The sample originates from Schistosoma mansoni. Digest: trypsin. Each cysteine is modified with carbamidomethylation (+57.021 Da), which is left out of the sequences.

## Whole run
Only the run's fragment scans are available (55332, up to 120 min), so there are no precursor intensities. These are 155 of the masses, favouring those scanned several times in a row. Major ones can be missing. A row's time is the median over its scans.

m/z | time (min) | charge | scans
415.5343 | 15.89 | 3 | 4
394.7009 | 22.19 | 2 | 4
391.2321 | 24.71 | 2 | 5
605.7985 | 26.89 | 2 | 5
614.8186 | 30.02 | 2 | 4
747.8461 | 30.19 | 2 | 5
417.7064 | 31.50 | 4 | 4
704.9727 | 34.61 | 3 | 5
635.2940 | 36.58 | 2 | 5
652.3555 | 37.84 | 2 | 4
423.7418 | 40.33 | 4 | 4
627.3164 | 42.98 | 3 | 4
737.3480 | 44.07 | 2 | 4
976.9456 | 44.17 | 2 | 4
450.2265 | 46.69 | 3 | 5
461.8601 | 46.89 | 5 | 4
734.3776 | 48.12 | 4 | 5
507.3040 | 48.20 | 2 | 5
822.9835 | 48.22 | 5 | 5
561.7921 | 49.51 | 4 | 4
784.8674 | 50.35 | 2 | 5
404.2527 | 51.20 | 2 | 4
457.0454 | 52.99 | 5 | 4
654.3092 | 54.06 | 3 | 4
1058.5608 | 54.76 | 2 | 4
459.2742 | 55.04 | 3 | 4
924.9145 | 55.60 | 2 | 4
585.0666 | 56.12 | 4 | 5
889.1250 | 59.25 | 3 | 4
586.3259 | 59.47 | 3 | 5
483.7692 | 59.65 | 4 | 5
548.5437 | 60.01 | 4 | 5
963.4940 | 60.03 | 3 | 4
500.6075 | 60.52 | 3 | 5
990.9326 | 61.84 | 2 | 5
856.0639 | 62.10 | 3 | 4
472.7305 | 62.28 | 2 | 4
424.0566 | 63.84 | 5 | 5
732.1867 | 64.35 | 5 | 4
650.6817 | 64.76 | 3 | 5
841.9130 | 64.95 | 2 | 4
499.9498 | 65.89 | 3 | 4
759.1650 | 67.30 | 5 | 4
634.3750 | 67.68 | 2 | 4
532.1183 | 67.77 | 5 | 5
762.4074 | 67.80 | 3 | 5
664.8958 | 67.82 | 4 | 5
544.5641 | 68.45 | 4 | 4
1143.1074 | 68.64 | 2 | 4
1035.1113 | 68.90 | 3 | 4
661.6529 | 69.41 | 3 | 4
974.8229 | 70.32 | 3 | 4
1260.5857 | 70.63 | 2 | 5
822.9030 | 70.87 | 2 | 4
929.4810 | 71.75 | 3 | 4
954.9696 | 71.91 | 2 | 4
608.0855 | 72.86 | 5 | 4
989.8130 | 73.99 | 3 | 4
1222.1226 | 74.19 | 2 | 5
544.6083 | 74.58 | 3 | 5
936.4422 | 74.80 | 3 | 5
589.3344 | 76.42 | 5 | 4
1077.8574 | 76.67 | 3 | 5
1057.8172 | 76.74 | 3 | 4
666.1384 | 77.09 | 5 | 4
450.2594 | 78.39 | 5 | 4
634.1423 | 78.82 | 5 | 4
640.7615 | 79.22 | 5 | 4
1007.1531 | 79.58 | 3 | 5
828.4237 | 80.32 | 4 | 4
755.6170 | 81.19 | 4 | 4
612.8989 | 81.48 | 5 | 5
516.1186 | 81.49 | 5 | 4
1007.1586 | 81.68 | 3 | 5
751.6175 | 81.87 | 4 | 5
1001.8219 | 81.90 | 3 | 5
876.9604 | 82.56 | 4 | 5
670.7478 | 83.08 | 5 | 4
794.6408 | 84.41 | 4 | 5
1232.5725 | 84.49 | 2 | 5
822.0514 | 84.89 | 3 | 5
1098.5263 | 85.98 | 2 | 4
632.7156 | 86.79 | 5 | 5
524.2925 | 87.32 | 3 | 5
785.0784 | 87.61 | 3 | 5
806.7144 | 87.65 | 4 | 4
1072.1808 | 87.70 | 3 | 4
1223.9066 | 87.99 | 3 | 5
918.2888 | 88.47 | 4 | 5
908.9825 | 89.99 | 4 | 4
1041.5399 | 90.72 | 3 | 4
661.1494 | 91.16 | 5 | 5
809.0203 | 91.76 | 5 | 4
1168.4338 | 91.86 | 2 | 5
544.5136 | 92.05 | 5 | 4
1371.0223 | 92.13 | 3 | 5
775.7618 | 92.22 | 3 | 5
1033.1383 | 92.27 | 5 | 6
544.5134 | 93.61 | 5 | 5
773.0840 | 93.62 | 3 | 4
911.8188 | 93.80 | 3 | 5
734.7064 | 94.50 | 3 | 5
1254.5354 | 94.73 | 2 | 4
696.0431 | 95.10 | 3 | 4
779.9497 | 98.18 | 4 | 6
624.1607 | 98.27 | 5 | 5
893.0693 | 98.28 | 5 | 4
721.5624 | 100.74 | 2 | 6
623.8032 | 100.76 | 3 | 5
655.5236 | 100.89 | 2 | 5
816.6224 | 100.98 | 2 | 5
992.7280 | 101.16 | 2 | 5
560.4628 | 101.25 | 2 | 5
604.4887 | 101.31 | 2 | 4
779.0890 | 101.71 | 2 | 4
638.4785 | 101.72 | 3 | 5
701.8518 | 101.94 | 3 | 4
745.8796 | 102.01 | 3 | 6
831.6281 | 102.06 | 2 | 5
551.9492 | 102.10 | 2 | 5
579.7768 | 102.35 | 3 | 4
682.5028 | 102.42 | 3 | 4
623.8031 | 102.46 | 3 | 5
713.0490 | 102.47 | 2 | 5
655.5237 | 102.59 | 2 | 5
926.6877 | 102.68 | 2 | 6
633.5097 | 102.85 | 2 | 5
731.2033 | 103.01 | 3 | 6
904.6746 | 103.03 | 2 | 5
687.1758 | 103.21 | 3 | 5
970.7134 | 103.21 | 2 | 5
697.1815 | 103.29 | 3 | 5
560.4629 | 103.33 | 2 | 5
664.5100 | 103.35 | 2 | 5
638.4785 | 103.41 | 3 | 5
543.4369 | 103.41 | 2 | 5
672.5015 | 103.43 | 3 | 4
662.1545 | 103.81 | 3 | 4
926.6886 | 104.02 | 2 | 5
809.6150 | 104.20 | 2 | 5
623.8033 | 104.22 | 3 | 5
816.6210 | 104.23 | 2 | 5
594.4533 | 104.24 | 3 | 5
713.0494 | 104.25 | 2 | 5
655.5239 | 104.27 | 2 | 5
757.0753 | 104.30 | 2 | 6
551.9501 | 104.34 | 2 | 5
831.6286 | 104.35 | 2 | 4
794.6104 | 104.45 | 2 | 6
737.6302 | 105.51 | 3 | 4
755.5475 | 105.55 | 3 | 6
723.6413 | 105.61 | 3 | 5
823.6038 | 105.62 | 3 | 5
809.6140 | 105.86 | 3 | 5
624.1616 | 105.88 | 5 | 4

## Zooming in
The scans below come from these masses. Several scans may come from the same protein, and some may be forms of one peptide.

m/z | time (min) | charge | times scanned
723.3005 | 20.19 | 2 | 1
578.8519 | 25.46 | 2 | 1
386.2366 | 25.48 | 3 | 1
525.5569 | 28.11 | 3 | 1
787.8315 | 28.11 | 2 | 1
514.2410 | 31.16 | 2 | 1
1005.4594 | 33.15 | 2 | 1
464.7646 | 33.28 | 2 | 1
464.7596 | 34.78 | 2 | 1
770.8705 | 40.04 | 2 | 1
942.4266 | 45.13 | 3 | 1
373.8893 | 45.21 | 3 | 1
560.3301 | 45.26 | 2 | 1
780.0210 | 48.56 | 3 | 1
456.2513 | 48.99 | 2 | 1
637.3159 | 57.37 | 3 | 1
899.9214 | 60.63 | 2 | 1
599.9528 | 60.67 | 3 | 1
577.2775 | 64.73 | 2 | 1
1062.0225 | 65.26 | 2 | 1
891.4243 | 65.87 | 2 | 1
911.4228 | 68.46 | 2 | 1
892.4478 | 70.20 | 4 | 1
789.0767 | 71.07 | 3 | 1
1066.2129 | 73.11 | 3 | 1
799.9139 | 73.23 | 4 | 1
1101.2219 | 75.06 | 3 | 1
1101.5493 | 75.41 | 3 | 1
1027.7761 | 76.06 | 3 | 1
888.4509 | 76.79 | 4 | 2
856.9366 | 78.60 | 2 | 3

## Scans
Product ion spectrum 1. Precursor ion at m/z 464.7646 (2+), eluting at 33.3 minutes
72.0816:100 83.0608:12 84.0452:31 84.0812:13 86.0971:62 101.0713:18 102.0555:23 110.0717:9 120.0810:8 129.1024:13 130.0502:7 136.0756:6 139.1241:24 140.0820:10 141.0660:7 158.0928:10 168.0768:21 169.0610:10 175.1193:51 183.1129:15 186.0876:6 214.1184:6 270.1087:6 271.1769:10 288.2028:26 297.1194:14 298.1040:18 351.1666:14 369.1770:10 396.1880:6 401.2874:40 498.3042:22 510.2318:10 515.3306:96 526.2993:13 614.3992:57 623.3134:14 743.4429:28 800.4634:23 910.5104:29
What each peak is:
175.12 → y(1)
288.20 → y(2)
401.29 → y(3)
515.33 → y(4)
614.40 → y(5)
743.44 → y(6)
800.46 → y(7)
186.09 → b(2)
271.18 → y(2)-NH3
498.30 → y(4)-NH3
168.08 → b(2)-H2O
169.06 → b(2)-NH3
297.12 → b(3)-H2O
298.10 → b(3)-NH3
396.19 → b(4)-H2O
510.23 → b(5)-H2O
623.31 → b(6)-H2O
101.07 → a(1)
158.09 → a(2)
214.12 → int(VN)
72.08 → Imm-V
84.05 → Imm-E-H2O
86.10 → Imm-L/I
102.06 → Imm-E
Peptide candidates:
#1 QGEVNLIR	0.99

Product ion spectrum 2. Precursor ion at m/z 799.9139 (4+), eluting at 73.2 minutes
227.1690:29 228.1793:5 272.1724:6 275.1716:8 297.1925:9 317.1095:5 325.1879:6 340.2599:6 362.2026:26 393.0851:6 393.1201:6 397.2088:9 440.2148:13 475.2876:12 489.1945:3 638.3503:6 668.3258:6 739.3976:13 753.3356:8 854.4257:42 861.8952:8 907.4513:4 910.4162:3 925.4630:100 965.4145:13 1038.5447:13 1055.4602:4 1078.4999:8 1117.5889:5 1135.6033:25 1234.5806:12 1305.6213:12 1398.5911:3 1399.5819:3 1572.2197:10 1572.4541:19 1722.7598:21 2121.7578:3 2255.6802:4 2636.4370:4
What each peak is:
275.17 → y(3)
362.20 → y(4)
475.29 → y(5)
638.35 → y(6)
739.40 → y(7)
854.43 → y(8)
925.46 → y(9)
1038.54 → y(10)
1135.60 → y(11)
340.26 → b(3)
907.45 → y(9)-H2O
1117.59 → y(11)-H2O
317.11 → int(SND)
325.19 → int(LPGG)
397.21 → int(DPIA)
440.21 → int(NDPI)
Peptide candidates:
#1 LLLPGGIDLDCHIGVATSNDPIADTYLSAGK	0.90

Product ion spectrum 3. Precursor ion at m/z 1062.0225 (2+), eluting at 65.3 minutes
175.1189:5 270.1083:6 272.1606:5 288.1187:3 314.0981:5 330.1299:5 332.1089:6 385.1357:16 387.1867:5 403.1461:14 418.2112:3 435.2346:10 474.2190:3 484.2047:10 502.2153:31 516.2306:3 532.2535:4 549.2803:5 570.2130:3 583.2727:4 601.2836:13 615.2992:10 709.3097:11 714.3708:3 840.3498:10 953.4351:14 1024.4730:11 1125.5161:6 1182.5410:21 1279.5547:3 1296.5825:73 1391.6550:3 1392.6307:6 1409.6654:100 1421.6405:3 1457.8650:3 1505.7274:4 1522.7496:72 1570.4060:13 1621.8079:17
What each peak is:
175.12 → y(1)
435.23 → y(3)
549.28 → y(4)
709.31 → y(5)
840.35 → y(6)
953.44 → y(7)
1024.47 → y(8)
1125.52 → y(9)
1182.54 → y(10)
1296.58 → y(11)
1409.67 → y(12)
1522.75 → y(13)
1621.81 → y(14)
330.13 → b(3)
502.22 → b(5)
601.28 → b(6)
714.37 → b(7)
418.21 → y(3)-NH3
532.25 → y(4)-NH3
1279.55 → y(11)-NH3
1391.66 → y(12)-H2O
1392.63 → y(12)-NH3
1505.73 → y(13)-NH3
484.20 → b(5)-H2O
583.27 → b(6)-H2O
474.22 → a(5)
270.11 → int(DTA-H2O)
272.16 → int(TAV)
288.12 → int(DTA)
314.10 → int(DDT-H2O)
332.11 → int(DDT)
387.19 → int(DTAV)
403.15 → int(DDTA)
Peptide candidates:
#1 VDDTAVIINGTALMCNPYR	0.99

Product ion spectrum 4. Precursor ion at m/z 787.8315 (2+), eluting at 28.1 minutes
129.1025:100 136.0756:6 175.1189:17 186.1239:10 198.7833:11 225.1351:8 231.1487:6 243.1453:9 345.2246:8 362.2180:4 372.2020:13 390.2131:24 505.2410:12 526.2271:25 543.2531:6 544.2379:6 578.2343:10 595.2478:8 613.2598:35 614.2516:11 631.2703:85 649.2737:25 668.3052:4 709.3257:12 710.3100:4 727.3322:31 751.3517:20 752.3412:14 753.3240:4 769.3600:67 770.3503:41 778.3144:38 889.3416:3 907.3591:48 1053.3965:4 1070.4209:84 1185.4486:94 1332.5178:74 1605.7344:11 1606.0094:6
What each peak is:
175.12 → y(1)
578.23 → y(4)
649.27 → y(5)
778.31 → y(6)
907.36 → y(7)
1070.42 → y(8)
1185.45 → y(9)
1332.52 → y(10)
243.15 → b(3)
390.21 → b(4)
505.24 → b(5)
668.31 → b(6)
889.34 → y(7)-H2O
1053.40 → y(8)-NH3
225.14 → b(3)-H2O
372.20 → b(4)-H2O
362.22 → a(4)
186.12 → int(GK)
136.08 → Imm-Y
Peptide candidates:
#1 GGKFDYEEACNER	0.99

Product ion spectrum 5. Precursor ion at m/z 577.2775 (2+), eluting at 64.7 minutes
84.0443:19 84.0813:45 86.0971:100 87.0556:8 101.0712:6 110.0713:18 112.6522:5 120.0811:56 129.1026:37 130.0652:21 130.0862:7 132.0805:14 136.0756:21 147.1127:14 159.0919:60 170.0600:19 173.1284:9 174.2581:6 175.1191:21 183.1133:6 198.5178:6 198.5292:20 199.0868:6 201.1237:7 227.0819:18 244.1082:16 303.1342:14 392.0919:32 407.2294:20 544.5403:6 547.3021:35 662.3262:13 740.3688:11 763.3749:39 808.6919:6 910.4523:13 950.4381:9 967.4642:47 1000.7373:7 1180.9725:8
What each peak is:
175.12 → y(1)
547.30 → y(4)
662.33 → y(5)
763.37 → y(6)
910.45 → y(7)
967.46 → y(8)
244.11 → b(2)
950.44 → y(8)-NH3
84.04 → Imm-Q-NH3
86.10 → Imm-L/I
101.07 → Imm-Q
120.08 → Imm-F
159.09 → Imm-W
Peptide candidates:
#1 WGFTDLMQR	0.99

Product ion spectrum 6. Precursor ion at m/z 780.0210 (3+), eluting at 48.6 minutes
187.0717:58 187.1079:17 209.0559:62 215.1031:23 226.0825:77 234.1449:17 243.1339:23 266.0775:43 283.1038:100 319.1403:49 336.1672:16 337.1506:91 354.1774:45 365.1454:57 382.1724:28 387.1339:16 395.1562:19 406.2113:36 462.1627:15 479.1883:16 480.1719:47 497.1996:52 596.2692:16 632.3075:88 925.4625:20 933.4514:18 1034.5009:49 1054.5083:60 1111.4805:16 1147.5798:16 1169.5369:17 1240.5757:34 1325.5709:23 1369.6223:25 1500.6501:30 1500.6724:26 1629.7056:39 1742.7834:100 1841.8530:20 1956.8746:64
What each peak is:
406.21 → y(3)
632.31 → y(5)
925.46 → y(7)
1054.51 → y(8)
1240.58 → y(10)
1369.62 → y(11)
1500.65 → y(12)
1629.71 → y(13)
1742.78 → y(14)
1841.85 → y(15)
1956.87 → y(16)
226.08 → b(2)
283.10 → b(3)
382.17 → b(4)
497.20 → b(5)
596.27 → b(6)
209.06 → b(2)-NH3
266.08 → b(3)-NH3
365.15 → b(4)-NH3
479.19 → b(5)-H2O
480.17 → b(5)-NH3
354.18 → a(4)
187.07 → int(AD)
187.11 → int(VD-CO)
215.10 → int(VD)
243.13 → int(LE)
387.13 → int(PEC)
Peptide candidates:
#1 [-17.0265]-QNGVDVLEMEADERHPECVK	0.99

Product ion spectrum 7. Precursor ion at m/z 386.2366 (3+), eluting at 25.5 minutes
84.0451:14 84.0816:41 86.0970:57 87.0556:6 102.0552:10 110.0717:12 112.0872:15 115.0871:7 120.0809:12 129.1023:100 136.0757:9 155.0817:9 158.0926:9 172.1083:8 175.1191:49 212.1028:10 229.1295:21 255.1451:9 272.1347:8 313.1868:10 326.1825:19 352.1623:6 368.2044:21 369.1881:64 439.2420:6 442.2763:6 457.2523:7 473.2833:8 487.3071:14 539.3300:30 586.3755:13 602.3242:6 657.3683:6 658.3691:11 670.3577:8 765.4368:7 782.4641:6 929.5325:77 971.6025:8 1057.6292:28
What each peak is:
175.12 → y(1)
172.11 → y(3)++
442.28 → y(4)
539.33 → y(5)
782.46 → y(7)
929.53 → y(8)
1057.63 → y(9)
158.09 → y(1)-NH3
255.15 → y(2)-NH3
326.18 → y(3)-NH3
765.44 → y(7)-NH3
84.08 → Imm-K-NH3
112.09 → Imm-R-NH3
120.08 → Imm-F
Peptide candidates:
#1 VKFSRPVAPR	0.99

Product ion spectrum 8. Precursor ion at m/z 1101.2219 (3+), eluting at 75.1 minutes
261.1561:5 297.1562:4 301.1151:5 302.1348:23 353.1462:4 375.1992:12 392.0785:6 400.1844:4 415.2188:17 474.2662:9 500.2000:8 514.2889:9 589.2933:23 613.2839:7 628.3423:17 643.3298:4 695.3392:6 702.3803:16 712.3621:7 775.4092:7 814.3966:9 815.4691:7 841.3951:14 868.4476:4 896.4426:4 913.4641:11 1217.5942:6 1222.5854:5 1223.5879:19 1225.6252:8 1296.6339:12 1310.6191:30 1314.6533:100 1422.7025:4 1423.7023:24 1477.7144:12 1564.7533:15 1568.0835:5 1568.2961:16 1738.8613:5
What each peak is:
261.16 → y(2)
375.20 → y(3)
474.27 → y(4)
589.29 → y(5)
702.38 → y(6)
815.47 → y(7)
1217.59 → y(11)
1314.65 → y(12)
1477.71 → y(13)
1564.75 → y(14)
896.44 → y(16)++
302.13 → b(3)
415.22 → b(4)
514.29 → b(5)
643.33 → b(6)
814.40 → b(8)
913.46 → b(9)
1296.63 → y(12)-H2O
301.12 → int(ENG)
400.18 → int(VENG)
500.20 → int(PDGTE)
613.28 → int(PDGTEI)
Peptide candidates:
#1 SDVLVENGVIQAVGENLSYPDGTEIIDVNNK	0.99
Probable second peptide in the scan: DLYANTVLSGGTTMFPGIADR, charge 2, m/z 1100.04; its peaks: y(6) 628.34, y(7) 775.41, y(12) 1222.59, y(14) 1422.70

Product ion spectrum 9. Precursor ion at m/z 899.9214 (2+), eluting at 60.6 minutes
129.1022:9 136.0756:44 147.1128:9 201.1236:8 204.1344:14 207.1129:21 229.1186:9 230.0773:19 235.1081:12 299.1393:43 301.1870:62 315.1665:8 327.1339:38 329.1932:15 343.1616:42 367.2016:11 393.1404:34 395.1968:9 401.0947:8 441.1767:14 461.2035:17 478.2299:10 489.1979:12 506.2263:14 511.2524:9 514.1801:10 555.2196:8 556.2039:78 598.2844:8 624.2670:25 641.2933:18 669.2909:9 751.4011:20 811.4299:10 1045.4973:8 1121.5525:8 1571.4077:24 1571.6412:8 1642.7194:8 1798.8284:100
What each peak is:
147.11 → y(1)
204.13 → y(2)
301.19 → y(3)
811.43 → y(8)
1045.50 → y(10)
235.11 → b(2)
129.10 → y(1)-H2O
207.11 → a(2)
Peptide candidates:
#1 SFEEFLM[+15.9949]SPDANIPGK isolated at M+1	0.75

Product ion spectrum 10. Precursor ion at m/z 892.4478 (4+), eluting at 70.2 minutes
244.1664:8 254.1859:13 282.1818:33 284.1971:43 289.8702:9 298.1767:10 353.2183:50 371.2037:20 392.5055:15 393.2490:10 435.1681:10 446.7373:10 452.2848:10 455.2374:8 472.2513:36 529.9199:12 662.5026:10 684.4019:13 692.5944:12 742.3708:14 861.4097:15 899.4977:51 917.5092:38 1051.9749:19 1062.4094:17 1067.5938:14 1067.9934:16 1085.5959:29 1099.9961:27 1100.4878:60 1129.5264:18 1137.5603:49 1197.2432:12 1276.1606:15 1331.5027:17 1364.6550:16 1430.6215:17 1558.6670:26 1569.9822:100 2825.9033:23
What each peak is:
371.20 → y(3)
472.25 → y(4)
684.40 → y(6)
1137.56 → y(10)
1100.00 → y(19)++
284.20 → b(3)
917.51 → b(9)
1085.60 → b(11)
1067.99 → y(19)-CH4SO++
899.50 → b(9)-H2O
1067.59 → b(11)-H2O
282.18 → int(IPA)
298.18 → int(SIP)
353.22 → int(PAIA)
452.28 → int(PAIAV)
Peptide candidates:
#1 GILFGQTSIPAIAVPLSLM[+15.9949]NCDDHSNDVLTHSK	0.90

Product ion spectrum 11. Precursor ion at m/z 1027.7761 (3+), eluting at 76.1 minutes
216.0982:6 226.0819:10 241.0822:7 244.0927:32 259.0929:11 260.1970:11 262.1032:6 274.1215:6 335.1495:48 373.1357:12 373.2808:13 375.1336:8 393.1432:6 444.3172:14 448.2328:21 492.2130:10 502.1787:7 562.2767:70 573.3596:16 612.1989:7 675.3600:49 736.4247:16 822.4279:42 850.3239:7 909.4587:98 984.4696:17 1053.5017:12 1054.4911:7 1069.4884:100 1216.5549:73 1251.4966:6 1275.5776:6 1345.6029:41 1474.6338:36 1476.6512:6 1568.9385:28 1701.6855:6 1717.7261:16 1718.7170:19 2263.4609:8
What each peak is:
335.15 → y(2)
448.23 → y(3)
562.28 → y(4)
675.36 → y(5)
822.43 → y(6)
909.46 → y(7)
1069.49 → y(8)
1216.55 → y(9)
1345.60 → y(10)
1474.63 → y(11)
1717.73 → y(13)
262.10 → b(3)
393.14 → b(4)
492.21 → b(5)
850.32 → b(8)
1251.50 → b(11)
244.09 → b(3)-H2O
375.13 → b(4)-H2O
241.08 → int(EE-H2O)
259.09 → int(EE)
274.12 → int(CI)
373.14 → int(NEE)
502.18 → int(NEEE)
1718.72 → y(13) iso1
Peptide candidates:
#1 SSSMVDNEQCIINEEEFCSFLNICR	0.99

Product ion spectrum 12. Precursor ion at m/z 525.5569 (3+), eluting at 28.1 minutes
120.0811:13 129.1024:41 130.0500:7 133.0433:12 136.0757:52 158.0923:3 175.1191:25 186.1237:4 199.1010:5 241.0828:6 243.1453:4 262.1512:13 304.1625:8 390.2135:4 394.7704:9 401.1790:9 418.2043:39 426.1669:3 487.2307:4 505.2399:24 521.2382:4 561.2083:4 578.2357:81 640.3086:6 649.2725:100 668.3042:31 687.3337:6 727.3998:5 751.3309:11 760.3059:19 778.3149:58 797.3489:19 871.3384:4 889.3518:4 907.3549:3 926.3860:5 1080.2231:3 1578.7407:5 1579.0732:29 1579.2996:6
Same neutral mass as scan 4, in a different charge state and at about the same time. Shared peaks include scan 4's b(4), b(5), b(6), y(1), y(4), y(5), y(6) and y(7).
What each peak is:
175.12 → y(1)
304.16 → y(2)
418.20 → y(3)
578.24 → y(4)
649.27 → y(5)
778.31 → y(6)
907.35 → y(7)
243.15 → b(3)
390.21 → b(4)
505.24 → b(5)
668.30 → b(6)
797.35 → b(7)
926.39 → b(8)
158.09 → y(1)-NH3
401.18 → y(3)-NH3
561.21 → y(4)-NH3
760.31 → y(6)-H2O
889.35 → y(7)-H2O
487.23 → b(5)-H2O
640.31 → a(6)
186.12 → int(GK)
426.17 → int(FDY)
120.08 → Imm-F
133.04 → Imm-C(cam)
136.08 → Imm-Y
Peptide candidates:
#1 GGKFDYEEACNER	0.99

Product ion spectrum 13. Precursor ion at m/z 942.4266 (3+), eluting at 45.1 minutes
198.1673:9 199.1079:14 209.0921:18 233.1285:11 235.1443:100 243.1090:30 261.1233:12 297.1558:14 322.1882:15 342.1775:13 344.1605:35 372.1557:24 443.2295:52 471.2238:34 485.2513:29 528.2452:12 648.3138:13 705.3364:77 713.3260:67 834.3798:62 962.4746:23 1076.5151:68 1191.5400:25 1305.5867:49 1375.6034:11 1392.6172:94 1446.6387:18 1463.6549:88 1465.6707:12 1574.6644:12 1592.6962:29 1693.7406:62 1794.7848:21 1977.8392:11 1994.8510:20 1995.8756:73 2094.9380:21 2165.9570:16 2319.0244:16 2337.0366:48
What each peak is:
322.19 → y(2)
485.25 → y(3)
648.31 → y(4)
705.34 → y(5)
834.38 → y(6)
962.47 → y(7)
1076.52 → y(8)
1191.54 → y(9)
1305.59 → y(10)
1392.62 → y(11)
1463.65 → y(12)
1592.70 → y(13)
1693.74 → y(14)
1794.78 → y(15)
1995.88 → y(17)
2094.94 → y(18)
2165.96 → y(19)
2337.04 → y(21)
1375.60 → y(11)-NH3
1446.64 → y(12)-NH3
1977.84 → y(17)-H2O
2319.02 → y(21)-H2O
209.09 → b(2)-H2O
372.16 → b(3)-H2O
471.22 → b(4)-H2O
528.25 → b(5)-H2O
713.33 → b(7)-H2O
199.11 → a(2)
233.13 → int(PY-CO)
243.11 → int(GNA)
261.12 → int(PY)
342.18 → int(VGNA)
Peptide candidates:
#1 EPYVGNAVSNTTEASNDNKEGYYFR	0.99

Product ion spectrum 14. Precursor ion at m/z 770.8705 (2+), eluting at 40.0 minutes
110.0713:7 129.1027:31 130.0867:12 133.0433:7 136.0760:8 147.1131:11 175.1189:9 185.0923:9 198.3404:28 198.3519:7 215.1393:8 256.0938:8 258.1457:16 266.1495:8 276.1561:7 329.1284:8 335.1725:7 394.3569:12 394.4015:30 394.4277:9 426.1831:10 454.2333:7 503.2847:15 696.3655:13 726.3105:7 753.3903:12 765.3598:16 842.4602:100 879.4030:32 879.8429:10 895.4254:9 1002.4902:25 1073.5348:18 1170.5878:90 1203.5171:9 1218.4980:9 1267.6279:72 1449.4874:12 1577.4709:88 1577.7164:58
What each peak is:
147.11 → y(1)
276.16 → y(2)
503.28 → y(4)
842.46 → y(7)
1002.49 → y(8)
1073.53 → y(9)
1170.59 → y(10)
1267.63 → y(11)
129.10 → y(1)-H2O
130.09 → y(1)-NH3
258.15 → y(2)-H2O
256.09 → b(3)-H2O
185.09 → int(SP)
266.15 → int(PPA)
329.13 → int(PAC)
426.18 → int(PPAC)
454.23 → int(PELN)
133.04 → Imm-C(cam)
Peptide candidates:
#1 EGSPPACPELNIEK	0.99

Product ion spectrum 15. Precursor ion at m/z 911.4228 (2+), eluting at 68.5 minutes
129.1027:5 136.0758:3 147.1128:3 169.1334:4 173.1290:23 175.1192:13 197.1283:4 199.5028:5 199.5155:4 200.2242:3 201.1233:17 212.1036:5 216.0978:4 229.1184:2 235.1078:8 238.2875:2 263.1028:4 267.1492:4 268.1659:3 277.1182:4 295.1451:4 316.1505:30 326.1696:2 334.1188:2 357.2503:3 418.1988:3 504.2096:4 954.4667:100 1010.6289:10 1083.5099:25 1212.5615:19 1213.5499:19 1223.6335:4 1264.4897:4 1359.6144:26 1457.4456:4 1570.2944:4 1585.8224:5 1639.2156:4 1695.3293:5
What each peak is:
175.12 → y(1)
954.47 → y(7)
1083.51 → y(8)
1212.56 → y(9)
1359.61 → y(10)
201.12 → b(2)
316.15 → b(3)
173.13 → a(2)
212.10 → int(PN)
229.12 → int(LD)
235.11 → int(DF-CO)
263.10 → int(DF)
267.15 → int(FF-CO)
277.12 → int(FE)
295.15 → int(FF)
504.21 → int(EPNY)
136.08 → Imm-Y
Peptide candidates:
#1 SLDFFEEPNYEYLR	0.99

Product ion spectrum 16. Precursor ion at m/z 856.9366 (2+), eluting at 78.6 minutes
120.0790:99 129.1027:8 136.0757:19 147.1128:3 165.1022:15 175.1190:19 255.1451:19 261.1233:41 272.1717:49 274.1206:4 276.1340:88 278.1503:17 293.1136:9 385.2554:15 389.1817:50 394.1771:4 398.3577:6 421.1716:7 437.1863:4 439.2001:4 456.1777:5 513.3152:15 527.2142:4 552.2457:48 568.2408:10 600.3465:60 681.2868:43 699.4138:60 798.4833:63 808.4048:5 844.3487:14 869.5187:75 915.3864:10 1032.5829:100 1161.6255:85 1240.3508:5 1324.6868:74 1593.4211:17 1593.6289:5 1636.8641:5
What each peak is:
175.12 → y(1)
272.17 → y(2)
385.26 → y(3)
513.32 → y(4)
600.35 → y(5)
699.41 → y(6)
798.48 → y(7)
869.52 → y(8)
1032.58 → y(9)
1161.63 → y(10)
1324.69 → y(11)
261.12 → b(2)
389.18 → b(3)
552.25 → b(4)
681.29 → b(5)
844.35 → b(6)
915.39 → b(7)
255.15 → y(2)-NH3
276.13 → int(FQ)
293.11 → int(YE)
421.17 → int(QYE)
439.20 → int(FQY)
456.18 → int(YEY)
527.21 → int(YEYA)
568.24 → int(FQYE)
120.08 → Imm-F
136.08 → Imm-Y
Peptide candidates:
#1 [+42.0106]-AFQYEYAVVSQIPR	0.99

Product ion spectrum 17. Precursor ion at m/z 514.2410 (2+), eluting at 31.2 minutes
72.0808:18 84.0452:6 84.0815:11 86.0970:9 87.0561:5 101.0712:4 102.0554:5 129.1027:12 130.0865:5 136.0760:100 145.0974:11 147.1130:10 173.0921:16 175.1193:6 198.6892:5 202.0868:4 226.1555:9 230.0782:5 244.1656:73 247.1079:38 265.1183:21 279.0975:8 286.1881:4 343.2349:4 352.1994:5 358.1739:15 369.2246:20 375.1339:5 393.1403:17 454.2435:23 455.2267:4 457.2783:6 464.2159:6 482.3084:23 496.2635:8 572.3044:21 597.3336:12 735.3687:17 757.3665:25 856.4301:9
What each peak is:
147.11 → y(1)
244.17 → y(2)
343.23 → y(3)
457.28 → y(4)
572.30 → y(5)
735.37 → y(6)
129.10 → y(1)-H2O
130.09 → y(1)-NH3
226.16 → y(2)-H2O
102.06 → a(1)
265.12 → a(2)
230.08 → int(DN)
279.10 → int(YD)
393.14 → int(YDN)
72.08 → Imm-V
84.05 → Imm-E-H2O
84.08 → Imm-K-NH3
87.06 → Imm-N
136.08 → Imm-Y
Peptide candidates:
#1 EYYDNVPK	0.99
Probable second peptide in the scan: TAVCDIPPR, charge 2, m/z 514.76; its peaks: b(2) 173.09, y(1) 175.12, y(3) 369.22, y(4) 482.31, y(5) 597.33, y(6) 757.37, y(7) 856.43

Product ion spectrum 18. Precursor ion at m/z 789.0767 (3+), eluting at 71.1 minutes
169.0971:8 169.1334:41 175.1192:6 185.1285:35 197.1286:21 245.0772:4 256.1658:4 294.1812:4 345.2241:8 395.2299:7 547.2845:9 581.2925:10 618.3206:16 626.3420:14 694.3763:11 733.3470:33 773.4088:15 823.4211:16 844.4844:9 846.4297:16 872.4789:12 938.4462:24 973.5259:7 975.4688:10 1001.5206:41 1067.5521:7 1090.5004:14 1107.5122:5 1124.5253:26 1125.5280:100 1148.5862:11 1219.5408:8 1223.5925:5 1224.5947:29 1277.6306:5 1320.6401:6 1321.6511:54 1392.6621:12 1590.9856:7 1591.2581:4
What each peak is: -
Peptide candidates: not identified
Part of the spectrum fits: RGPPFAFVEFEDELDASDAVR, charge 3, m/z 789.72; its peaks: y(1) 175.12, y(3) 345.22, y(5) 547.28, y(6) 618.32, b(6) 626.34, y(7) 733.35, b(7) 773.41, y(8) 846.43, b(8) 872.48, y(9) 975.47, b(9) 1001.52, y(10) 1090.50, b(10) 1148.59, y(11) 1219.54, b(11) 1277.63, b(12) 1392.66

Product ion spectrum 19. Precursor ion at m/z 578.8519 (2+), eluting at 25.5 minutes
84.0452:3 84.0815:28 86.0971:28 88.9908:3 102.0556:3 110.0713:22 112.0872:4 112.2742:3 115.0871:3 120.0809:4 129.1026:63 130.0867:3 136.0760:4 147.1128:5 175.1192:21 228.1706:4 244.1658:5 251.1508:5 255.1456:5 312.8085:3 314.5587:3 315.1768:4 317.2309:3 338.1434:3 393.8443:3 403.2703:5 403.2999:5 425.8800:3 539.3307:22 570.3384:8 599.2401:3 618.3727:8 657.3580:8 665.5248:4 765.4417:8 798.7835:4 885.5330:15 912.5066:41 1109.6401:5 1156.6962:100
What each peak is:
175.12 → y(1)
539.33 → y(5)
228.17 → b(2)
618.37 → b(5)
885.53 → b(8)
255.15 → y(2)-NH3
765.44 → y(7)-NH3
912.51 → y(8)-NH3
570.34 → precursor-NH3++
1156.70 → precursor
84.08 → Imm-K-NH3
112.09 → Imm-R-NH3
120.08 → Imm-F
Peptide candidates:
#1 VKFSRPVAPR	0.90

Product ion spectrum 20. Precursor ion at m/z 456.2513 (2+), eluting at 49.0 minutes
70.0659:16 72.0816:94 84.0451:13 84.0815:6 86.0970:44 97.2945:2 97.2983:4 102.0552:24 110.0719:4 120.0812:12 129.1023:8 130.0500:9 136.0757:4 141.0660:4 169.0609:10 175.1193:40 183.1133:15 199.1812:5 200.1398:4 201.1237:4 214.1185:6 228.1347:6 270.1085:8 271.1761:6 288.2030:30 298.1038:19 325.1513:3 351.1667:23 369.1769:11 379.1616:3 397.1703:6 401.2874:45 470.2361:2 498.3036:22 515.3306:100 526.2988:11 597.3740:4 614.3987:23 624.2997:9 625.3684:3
Against scan 1, this peptide measures about 17.03 Da lighter. Recurring here: scan 1's y(1), y(2), y(3), y(4) and y(5). Shifted by that mass: scan 1's b(2) to 169.06.
What each peak is:
175.12 → y(1)
288.20 → y(2)
401.29 → y(3)
515.33 → y(4)
614.40 → y(5)
169.06 → b(2)
298.10 → b(3)
397.17 → b(4)
624.30 → b(6)
271.18 → y(2)-NH3
498.30 → y(4)-NH3
597.37 → y(5)-NH3
379.16 → b(4)-H2O
84.05 → a(1)
141.07 → a(2)
270.11 → a(3)
369.18 → a(4)
200.14 → int(NL-CO)
214.12 → int(VN)
228.13 → int(NL)
72.08 → Imm-V
86.10 → Imm-L/I
102.06 → Imm-E
Peptide candidates:
#1 [-17.0265]-QGEVNLIR	0.99

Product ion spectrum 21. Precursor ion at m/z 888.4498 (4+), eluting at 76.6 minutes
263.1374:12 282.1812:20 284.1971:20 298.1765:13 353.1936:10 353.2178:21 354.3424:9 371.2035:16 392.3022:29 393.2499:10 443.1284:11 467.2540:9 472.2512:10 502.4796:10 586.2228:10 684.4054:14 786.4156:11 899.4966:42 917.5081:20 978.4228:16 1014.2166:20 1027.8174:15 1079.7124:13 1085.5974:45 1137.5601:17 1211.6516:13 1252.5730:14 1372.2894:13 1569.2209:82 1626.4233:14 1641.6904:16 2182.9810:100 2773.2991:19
Against scan 10, the neutral mass is about 15.99 Da lighter. The peaks in common include that scan's b(3), b(9), b(11), y(3), y(4), y(6) and y(10).
What each peak is:
371.20 → y(3)
472.25 → y(4)
684.41 → y(6)
1137.56 → y(10)
1641.69 → y(14)
2182.98 → y(19)
284.20 → b(3)
917.51 → b(9)
1085.60 → b(11)
353.19 → y(3)-H2O
978.42 → y(17)-NH3++
786.42 → b(8)-H2O
899.50 → b(9)-H2O
282.18 → int(IPA)
298.18 → int(SIP)
353.22 → int(PAIA)
Peptide candidates:
#1 GILFGQTSIPAIAVPLSLMNCDDHSNDVLTHSK	0.90

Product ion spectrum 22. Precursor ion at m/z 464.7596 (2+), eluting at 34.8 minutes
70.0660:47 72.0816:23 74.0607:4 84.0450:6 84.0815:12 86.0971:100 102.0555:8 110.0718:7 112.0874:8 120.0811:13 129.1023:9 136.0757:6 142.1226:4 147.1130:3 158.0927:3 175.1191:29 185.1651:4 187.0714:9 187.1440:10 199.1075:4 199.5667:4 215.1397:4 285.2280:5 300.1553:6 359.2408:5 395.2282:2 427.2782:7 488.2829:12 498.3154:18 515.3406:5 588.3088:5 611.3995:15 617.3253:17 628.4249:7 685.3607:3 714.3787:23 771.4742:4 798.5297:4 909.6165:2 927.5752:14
What each peak is:
175.12 → y(1)
359.24 → y(3)
488.28 → y(4)
617.33 → y(5)
714.38 → y(6)
215.14 → b(2)
158.09 → y(1)-NH3
187.14 → a(2)
199.11 → int(TP)
70.07 → Imm-P
74.06 → Imm-T
84.05 → Imm-E-H2O
86.10 → Imm-L/I
102.06 → Imm-E
112.09 → Imm-R-NH3
Peptide candidates:
#1 LTPEEALR	0.99
Probable second peptide in the scan: EGILALRR, charge 2, m/z 464.29; its peaks: b(2) 187.07, b(3) 300.16, y(4) 515.34, y(5) 628.42, y(7) 798.53

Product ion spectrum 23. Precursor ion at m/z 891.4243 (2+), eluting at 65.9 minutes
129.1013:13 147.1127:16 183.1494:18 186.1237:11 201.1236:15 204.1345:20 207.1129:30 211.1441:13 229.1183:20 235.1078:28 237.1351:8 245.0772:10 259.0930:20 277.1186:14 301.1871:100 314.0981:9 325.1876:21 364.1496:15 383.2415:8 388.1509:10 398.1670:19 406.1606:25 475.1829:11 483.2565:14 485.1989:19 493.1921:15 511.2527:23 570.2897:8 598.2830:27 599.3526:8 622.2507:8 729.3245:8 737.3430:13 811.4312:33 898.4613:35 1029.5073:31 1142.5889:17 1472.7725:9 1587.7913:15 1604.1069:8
What each peak is:
147.11 → y(1)
204.13 → y(2)
301.19 → y(3)
599.35 → y(6)
811.43 → y(8)
898.46 → y(9)
1029.51 → y(10)
1142.59 → y(11)
235.11 → b(2)
364.15 → b(3)
493.19 → b(4)
129.10 → y(1)-H2O
186.12 → y(2)-H2O
475.18 → b(4)-H2O
622.25 → b(5)-H2O
207.11 → a(2)
183.15 → int(IP-CO)
211.14 → int(IP)
259.09 → int(EE)
277.12 → int(FE)
325.19 → int(NIP)
388.15 → int(FEE-H2O)
398.17 → int(PDAN)
406.16 → int(FEE)
511.25 → int(PDANI)
Peptide candidates:
#1 SFEEFLMSPDANIPGK	0.99

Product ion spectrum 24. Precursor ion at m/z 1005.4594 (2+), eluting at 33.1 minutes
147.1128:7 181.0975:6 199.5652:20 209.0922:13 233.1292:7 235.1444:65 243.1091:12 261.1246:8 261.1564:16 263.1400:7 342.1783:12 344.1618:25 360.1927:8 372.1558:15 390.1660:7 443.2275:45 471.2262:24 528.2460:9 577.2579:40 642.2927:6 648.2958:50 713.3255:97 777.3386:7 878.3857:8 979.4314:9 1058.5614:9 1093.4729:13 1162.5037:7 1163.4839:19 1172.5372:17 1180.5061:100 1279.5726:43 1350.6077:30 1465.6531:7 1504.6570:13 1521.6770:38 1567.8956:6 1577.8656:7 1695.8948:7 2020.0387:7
Compared with scan 13, the neutral mass is about 815.35 Da lighter. Shifted by that mass: that scan's y(8) to 261.16 (y(2) here), y(11) to 577.26 (y(5) here), y(12) to 648.30 (y(6) here), y(13) to 777.34 (y(7) here), y(14) to 878.39 (y(8) here).
What each peak is:
147.11 → y(1)
261.16 → y(2)
577.26 → y(5)
648.30 → y(6)
777.34 → y(7)
878.39 → y(8)
979.43 → y(9)
1093.47 → y(10)
1180.51 → y(11)
1279.57 → y(12)
1350.61 → y(13)
1521.68 → y(15)
390.17 → b(3)
1162.50 → y(11)-H2O
1163.48 → y(11)-NH3
1504.66 → y(15)-NH3
209.09 → b(2)-H2O
372.16 → b(3)-H2O
471.23 → b(4)-H2O
528.25 → b(5)-H2O
642.29 → b(6)-H2O
713.33 → b(7)-H2O
233.13 → int(PY-CO)
235.14 → int(YV-CO)
243.11 → int(GNA)
261.12 → int(PY)
263.14 → int(YV)
342.18 → int(VGNA)
360.19 → int(PYV)
Peptide candidates:
#1 EPYVGNAVSNTTEASNDNK	0.99

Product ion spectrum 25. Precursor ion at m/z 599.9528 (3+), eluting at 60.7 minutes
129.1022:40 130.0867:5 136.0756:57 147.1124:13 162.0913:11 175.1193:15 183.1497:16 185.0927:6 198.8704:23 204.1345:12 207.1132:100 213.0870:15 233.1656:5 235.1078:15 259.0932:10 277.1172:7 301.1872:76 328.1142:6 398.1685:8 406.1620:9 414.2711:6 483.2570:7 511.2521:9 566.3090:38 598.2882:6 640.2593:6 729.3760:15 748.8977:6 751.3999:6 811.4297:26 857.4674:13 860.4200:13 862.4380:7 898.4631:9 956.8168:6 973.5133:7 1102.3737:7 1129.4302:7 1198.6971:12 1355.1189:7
Relative to scan 23, the neutral mass is about 16.00 Da heavier. The peaks in common include that scan's b(2), y(1), y(2), y(3), y(8) and y(9).
What each peak is:
147.11 → y(1)
204.13 → y(2)
301.19 → y(3)
414.27 → y(4)
811.43 → y(8)
898.46 → y(9)
235.11 → b(2)
640.26 → b(5)
129.10 → y(1)-H2O
130.09 → y(1)-NH3
207.11 → a(2)
185.09 → int(SP)
213.09 → int(PD)
259.09 → int(EE)
277.12 → int(FE)
398.17 → int(PDAN)
406.16 → int(FEE)
511.25 → int(PDANI)
Peptide candidates:
#1 SFEEFLM[+15.9949]SPDANIPGK	0.99

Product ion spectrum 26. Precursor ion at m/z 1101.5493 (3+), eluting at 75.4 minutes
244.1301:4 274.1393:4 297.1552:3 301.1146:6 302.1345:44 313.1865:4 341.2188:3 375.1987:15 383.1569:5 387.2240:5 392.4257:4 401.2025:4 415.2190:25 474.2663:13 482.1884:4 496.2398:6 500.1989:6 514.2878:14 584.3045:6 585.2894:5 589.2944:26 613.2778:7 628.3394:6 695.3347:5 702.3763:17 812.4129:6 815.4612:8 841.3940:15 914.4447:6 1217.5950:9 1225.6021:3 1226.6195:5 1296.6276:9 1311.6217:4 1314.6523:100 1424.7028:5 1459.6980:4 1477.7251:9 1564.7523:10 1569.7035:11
Relative to scan 8, this peptide measures about 0.98 Da heavier. Recurring here: scan 8's y(4), y(5), y(6), y(7), y(11), y(12), y(13) and y(14). Shifted by that mass: that scan's b(9) to 914.44.
What each peak is:
375.20 → y(3)
474.27 → y(4)
589.29 → y(5)
702.38 → y(6)
815.46 → y(7)
1217.60 → y(11)
1314.65 → y(12)
1477.73 → y(13)
1564.75 → y(14)
302.13 → b(3)
415.22 → b(4)
514.29 → b(5)
914.44 → b(9)
1226.62 → b(12)
244.13 → y(2)-NH3
1459.70 → y(13)-H2O
274.14 → a(3)
387.22 → a(4)
301.11 → int(GEN)
313.19 → int(IQA)
341.22 → int(VIQ)
401.20 → int(GTEI)
500.20 → int(PDGTE)
613.28 → int(PDGTEI)
Peptide candidates:
#1 SDVLVEN[+0.9840]GVIQAVGENLSYPDGTEIIDVNNK	0.85

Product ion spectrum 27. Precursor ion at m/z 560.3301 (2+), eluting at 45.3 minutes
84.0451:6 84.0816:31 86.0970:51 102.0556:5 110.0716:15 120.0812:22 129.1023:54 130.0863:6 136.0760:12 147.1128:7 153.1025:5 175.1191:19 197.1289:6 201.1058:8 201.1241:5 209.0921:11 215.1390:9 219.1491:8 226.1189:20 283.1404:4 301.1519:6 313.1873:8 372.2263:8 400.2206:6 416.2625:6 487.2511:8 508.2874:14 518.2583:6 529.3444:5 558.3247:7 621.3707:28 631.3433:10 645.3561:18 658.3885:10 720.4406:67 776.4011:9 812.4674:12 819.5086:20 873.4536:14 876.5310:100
What each peak is:
175.12 → y(1)
508.29 → y(4)
621.37 → y(5)
720.44 → y(6)
819.51 → y(7)
876.53 → y(8)
301.15 → b(3)
400.22 → b(4)
226.12 → b(2)-H2O
283.14 → b(3)-H2O
372.23 → a(4)
84.08 → Imm-K-NH3
86.10 → Imm-L/I
120.08 → Imm-F
Peptide candidates:
#1 DKGVVLFSVR	0.99

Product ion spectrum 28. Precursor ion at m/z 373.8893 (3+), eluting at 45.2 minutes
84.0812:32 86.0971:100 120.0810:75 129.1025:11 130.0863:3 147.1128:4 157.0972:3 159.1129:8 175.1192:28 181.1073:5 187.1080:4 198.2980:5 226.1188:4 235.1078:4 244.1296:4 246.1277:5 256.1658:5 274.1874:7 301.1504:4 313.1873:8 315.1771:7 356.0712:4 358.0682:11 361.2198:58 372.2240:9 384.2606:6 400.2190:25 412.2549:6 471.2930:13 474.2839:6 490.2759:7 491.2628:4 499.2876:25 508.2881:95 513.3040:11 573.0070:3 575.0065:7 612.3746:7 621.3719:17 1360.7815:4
Same neutral mass as scan 27, at another charge and at about the same time. Recurring here: scan 27's b(3), b(4), y(1), y(4) and y(5).
What each peak is:
175.12 → y(1)
274.19 → y(2)
361.22 → y(3)
508.29 → y(4)
621.37 → y(5)
244.13 → b(2)
301.15 → b(3)
400.22 → b(4)
499.29 → b(5)
612.37 → b(6)
490.28 → y(4)-H2O
491.26 → y(4)-NH3
226.12 → b(2)-H2O
372.22 → a(4)
471.29 → a(5)
129.10 → int(GV-CO)
157.10 → int(GV)
159.11 → int(SV-CO)
187.11 → int(SV)
235.11 → int(FS)
256.17 → int(GVV)
384.26 → int(KGVV)
84.08 → Imm-K-NH3
86.10 → Imm-L/I
120.08 → Imm-F
Peptide candidates:
#1 DKGVVLFSVR	0.99

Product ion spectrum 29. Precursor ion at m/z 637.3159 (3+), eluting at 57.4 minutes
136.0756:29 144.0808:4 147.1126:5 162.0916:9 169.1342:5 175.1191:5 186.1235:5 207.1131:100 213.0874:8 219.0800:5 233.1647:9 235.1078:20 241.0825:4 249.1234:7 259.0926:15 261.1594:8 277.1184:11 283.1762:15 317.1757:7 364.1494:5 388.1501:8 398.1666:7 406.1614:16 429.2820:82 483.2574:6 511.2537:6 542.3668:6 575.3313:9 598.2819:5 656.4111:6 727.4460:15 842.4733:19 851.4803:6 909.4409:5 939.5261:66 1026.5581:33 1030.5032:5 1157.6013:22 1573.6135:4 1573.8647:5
Compared with scan 23, this peptide measures about 128.09 Da heavier. Recurring here: scan 23's b(2), b(3) and y(1). Moved by the same mass: that scan's y(3) to 429.28 (y(4) here), y(6) to 727.45 (y(7) here), y(8) to 939.53 (y(9) here), y(9) to 1026.56 (y(10) here), y(10) to 1157.60 (y(11) here).
What each peak is:
147.11 → y(1)
429.28 → y(4)
542.37 → y(5)
656.41 → y(6)
727.45 → y(7)
842.47 → y(8)
939.53 → y(9)
1026.56 → y(10)
1157.60 → y(11)
235.11 → b(2)
364.15 → b(3)
207.11 → a(2)
186.12 → int(GK)
213.09 → int(PD)
219.08 → int(MS)
233.16 → int(FL-CO)
241.08 → int(EE-H2O)
249.12 → int(FE-CO)
259.09 → int(EE)
261.16 → int(FL)
277.12 → int(FE)
283.18 → int(PGK)
388.15 → int(FEE-H2O)
398.17 → int(PDAN)
406.16 → int(FEE)
511.25 → int(PDANI)
Peptide candidates:
#1 SFEEFLMSPDANIPGKK	0.99

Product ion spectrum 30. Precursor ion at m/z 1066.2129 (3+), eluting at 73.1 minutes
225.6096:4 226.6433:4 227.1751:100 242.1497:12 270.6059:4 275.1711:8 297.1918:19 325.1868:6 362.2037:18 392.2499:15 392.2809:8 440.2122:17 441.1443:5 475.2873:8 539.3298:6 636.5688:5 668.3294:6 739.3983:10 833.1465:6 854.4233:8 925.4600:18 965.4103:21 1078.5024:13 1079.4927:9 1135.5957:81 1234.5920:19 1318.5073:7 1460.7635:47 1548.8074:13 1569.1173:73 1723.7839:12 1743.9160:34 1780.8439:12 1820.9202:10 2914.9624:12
The same neutral mass as scan 2, at another charge and at about the same time. Shared peaks include scan 2's y(3), y(4), y(5), y(7), y(8), y(9) and y(11).
What each peak is:
275.17 → y(3)
362.20 → y(4)
475.29 → y(5)
739.40 → y(7)
854.42 → y(8)
925.46 → y(9)
1135.60 → y(11)
227.18 → b(2)
325.19 → int(LPGG)
440.21 → int(NDPI)
Peptide candidates:
#1 LLLPGGIDLDCHIGVATSNDPIADTYLSAGK	0.90

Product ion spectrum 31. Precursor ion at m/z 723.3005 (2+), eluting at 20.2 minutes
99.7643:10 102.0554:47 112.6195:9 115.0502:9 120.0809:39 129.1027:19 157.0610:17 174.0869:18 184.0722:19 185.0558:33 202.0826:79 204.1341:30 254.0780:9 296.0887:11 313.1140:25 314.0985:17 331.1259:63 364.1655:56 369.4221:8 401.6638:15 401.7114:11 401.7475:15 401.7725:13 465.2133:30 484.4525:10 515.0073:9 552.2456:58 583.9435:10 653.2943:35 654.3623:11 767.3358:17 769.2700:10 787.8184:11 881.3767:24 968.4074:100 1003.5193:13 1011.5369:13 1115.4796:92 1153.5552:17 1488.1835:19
What each peak is:
204.13 → y(2)
364.17 → y(3)
465.21 → y(4)
552.25 → y(5)
653.29 → y(6)
767.34 → y(7)
881.38 → y(8)
968.41 → y(9)
1115.48 → y(10)
202.08 → b(2)
331.13 → b(3)
129.10 → y(1)-H2O
184.07 → b(2)-H2O
185.06 → b(2)-NH3
313.11 → b(3)-H2O
314.10 → b(3)-NH3
174.09 → a(2)
102.06 → Imm-E
120.08 → Imm-F
Peptide candidates:
#1 NSEFSNNTSTCGK	0.99

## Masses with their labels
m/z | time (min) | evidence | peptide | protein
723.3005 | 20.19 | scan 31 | NSEFSNNTSTCGK | dihydropyrimidinase (A0A3Q0KI64)
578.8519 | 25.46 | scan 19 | VKFSRPVAPR | 40S ribosomal protein S26 (G4VPM7)
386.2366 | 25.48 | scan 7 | VKFSRPVAPR | 40S ribosomal protein S26 (G4VPM7)
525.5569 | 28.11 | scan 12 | GGKFDYEEACNER | Dimethylargininase (A0A5K4F1Q9)
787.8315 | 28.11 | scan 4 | GGKFDYEEACNER | Dimethylargininase (A0A5K4F1Q9)
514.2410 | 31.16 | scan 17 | EYYDNVPK | dihydropyrimidinase (A0A3Q0KI64)
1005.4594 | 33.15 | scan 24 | EPYVGNAVSNTTEASNDNK | dihydropyrimidinase (A0A3Q0KI64)
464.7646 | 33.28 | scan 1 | QGEVNLIR | Dimethylargininase (A0A5K4F1Q9)
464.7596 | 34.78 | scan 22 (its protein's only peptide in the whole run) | LTPEEALR | RAD50-interacting protein 1 (A0A3Q0KGQ6) (rests on one peptide)
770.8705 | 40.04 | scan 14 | EGSPPACPELNIEK | AD domain-containing protein (A0A3Q0KDD1)
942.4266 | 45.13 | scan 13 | EPYVGNAVSNTTEASNDNKEGYYFR | dihydropyrimidinase (A0A3Q0KI64)
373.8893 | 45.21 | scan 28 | DKGVVLFSVR | dihydropyrimidinase (A0A3Q0KI64)
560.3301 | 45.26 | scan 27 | DKGVVLFSVR | dihydropyrimidinase (A0A3Q0KI64)
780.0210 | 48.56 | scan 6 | [-17.0265]-QNGVDVLEMEADERHPECVK | Dimethylargininase (A0A5K4F1Q9)
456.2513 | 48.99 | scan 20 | [-17.0265]-QGEVNLIR | Dimethylargininase (A0A5K4F1Q9)
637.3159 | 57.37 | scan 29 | SFEEFLMSPDANIPGKK | Dimethylargininase (A0A5K4F1Q9)
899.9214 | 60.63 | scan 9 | SFEEFLM[+15.9949]SPDANIPGK isolated at M+1 (uncertain) | Dimethylargininase (A0A5K4F1Q9), if the peptide is right
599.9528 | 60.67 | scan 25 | SFEEFLM[+15.9949]SPDANIPGK | Dimethylargininase (A0A5K4F1Q9)
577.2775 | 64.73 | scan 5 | WGFTDLMQR | non-specific serine/threonine protein kinase (A0A3Q0KTY2)
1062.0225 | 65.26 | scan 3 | VDDTAVIINGTALMCNPYR | Dimethylargininase (A0A5K4F1Q9)
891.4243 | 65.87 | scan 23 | SFEEFLMSPDANIPGK | Dimethylargininase (A0A5K4F1Q9)
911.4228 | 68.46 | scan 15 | SLDFFEEPNYEYLR | non-specific serine/threonine protein kinase (A0A3Q0KTY2)
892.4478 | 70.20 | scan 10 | GILFGQTSIPAIAVPLSLM[+15.9949]NCDDHSNDVLTHSK | dihydropyrimidinase (A0A3Q0KI64)
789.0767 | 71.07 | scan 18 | unknown | -
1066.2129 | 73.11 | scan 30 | LLLPGGIDLDCHIGVATSNDPIADTYLSAGK | dihydropyrimidinase (A0A3Q0KI64)
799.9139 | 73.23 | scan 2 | LLLPGGIDLDCHIGVATSNDPIADTYLSAGK | dihydropyrimidinase (A0A3Q0KI64)
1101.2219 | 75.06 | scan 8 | SDVLVENGVIQAVGENLSYPDGTEIIDVNNK | dihydropyrimidinase (A0A3Q0KI64)
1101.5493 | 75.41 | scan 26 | SDVLVEN[+0.9840]GVIQAVGENLSYPDGTEIIDVNNK | dihydropyrimidinase (A0A3Q0KI64)
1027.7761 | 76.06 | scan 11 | SSSMVDNEQCIINEEEFCSFLNICR | dihydropyrimidinase (A0A3Q0KI64)
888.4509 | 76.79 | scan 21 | GILFGQTSIPAIAVPLSLMNCDDHSNDVLTHSK | dihydropyrimidinase (A0A3Q0KI64)
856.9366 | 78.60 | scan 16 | [+42.0106]-AFQYEYAVVSQIPR | Dimethylargininase (A0A5K4F1Q9)

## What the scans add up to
- Scans 1, 3, 4, 6, 12, 16, 20, 23, 25 and 29: 7 peptides of Dimethylargininase (A0A5K4F1Q9). These scans cover residues 2-45, 54-92 and 96-103 of its 287 residues. Scan 9 may belong here too.
- Scans 2, 8, 10, 11, 13, 17, 21, 24, 26, 27, 28, 30 and 31: 9 peptides of dihydropyrimidinase (A0A3Q0KI64). These scans cover residues 27-88, 152-161, 166-190, 278-310, 473-485, 517-541 and 543-550 of its 581 residues.
- Scans 5 and 15: 2 peptides of non-specific serine/threonine protein kinase (A0A3Q0KTY2). These scans cover residues 309-331 of its 607 residues.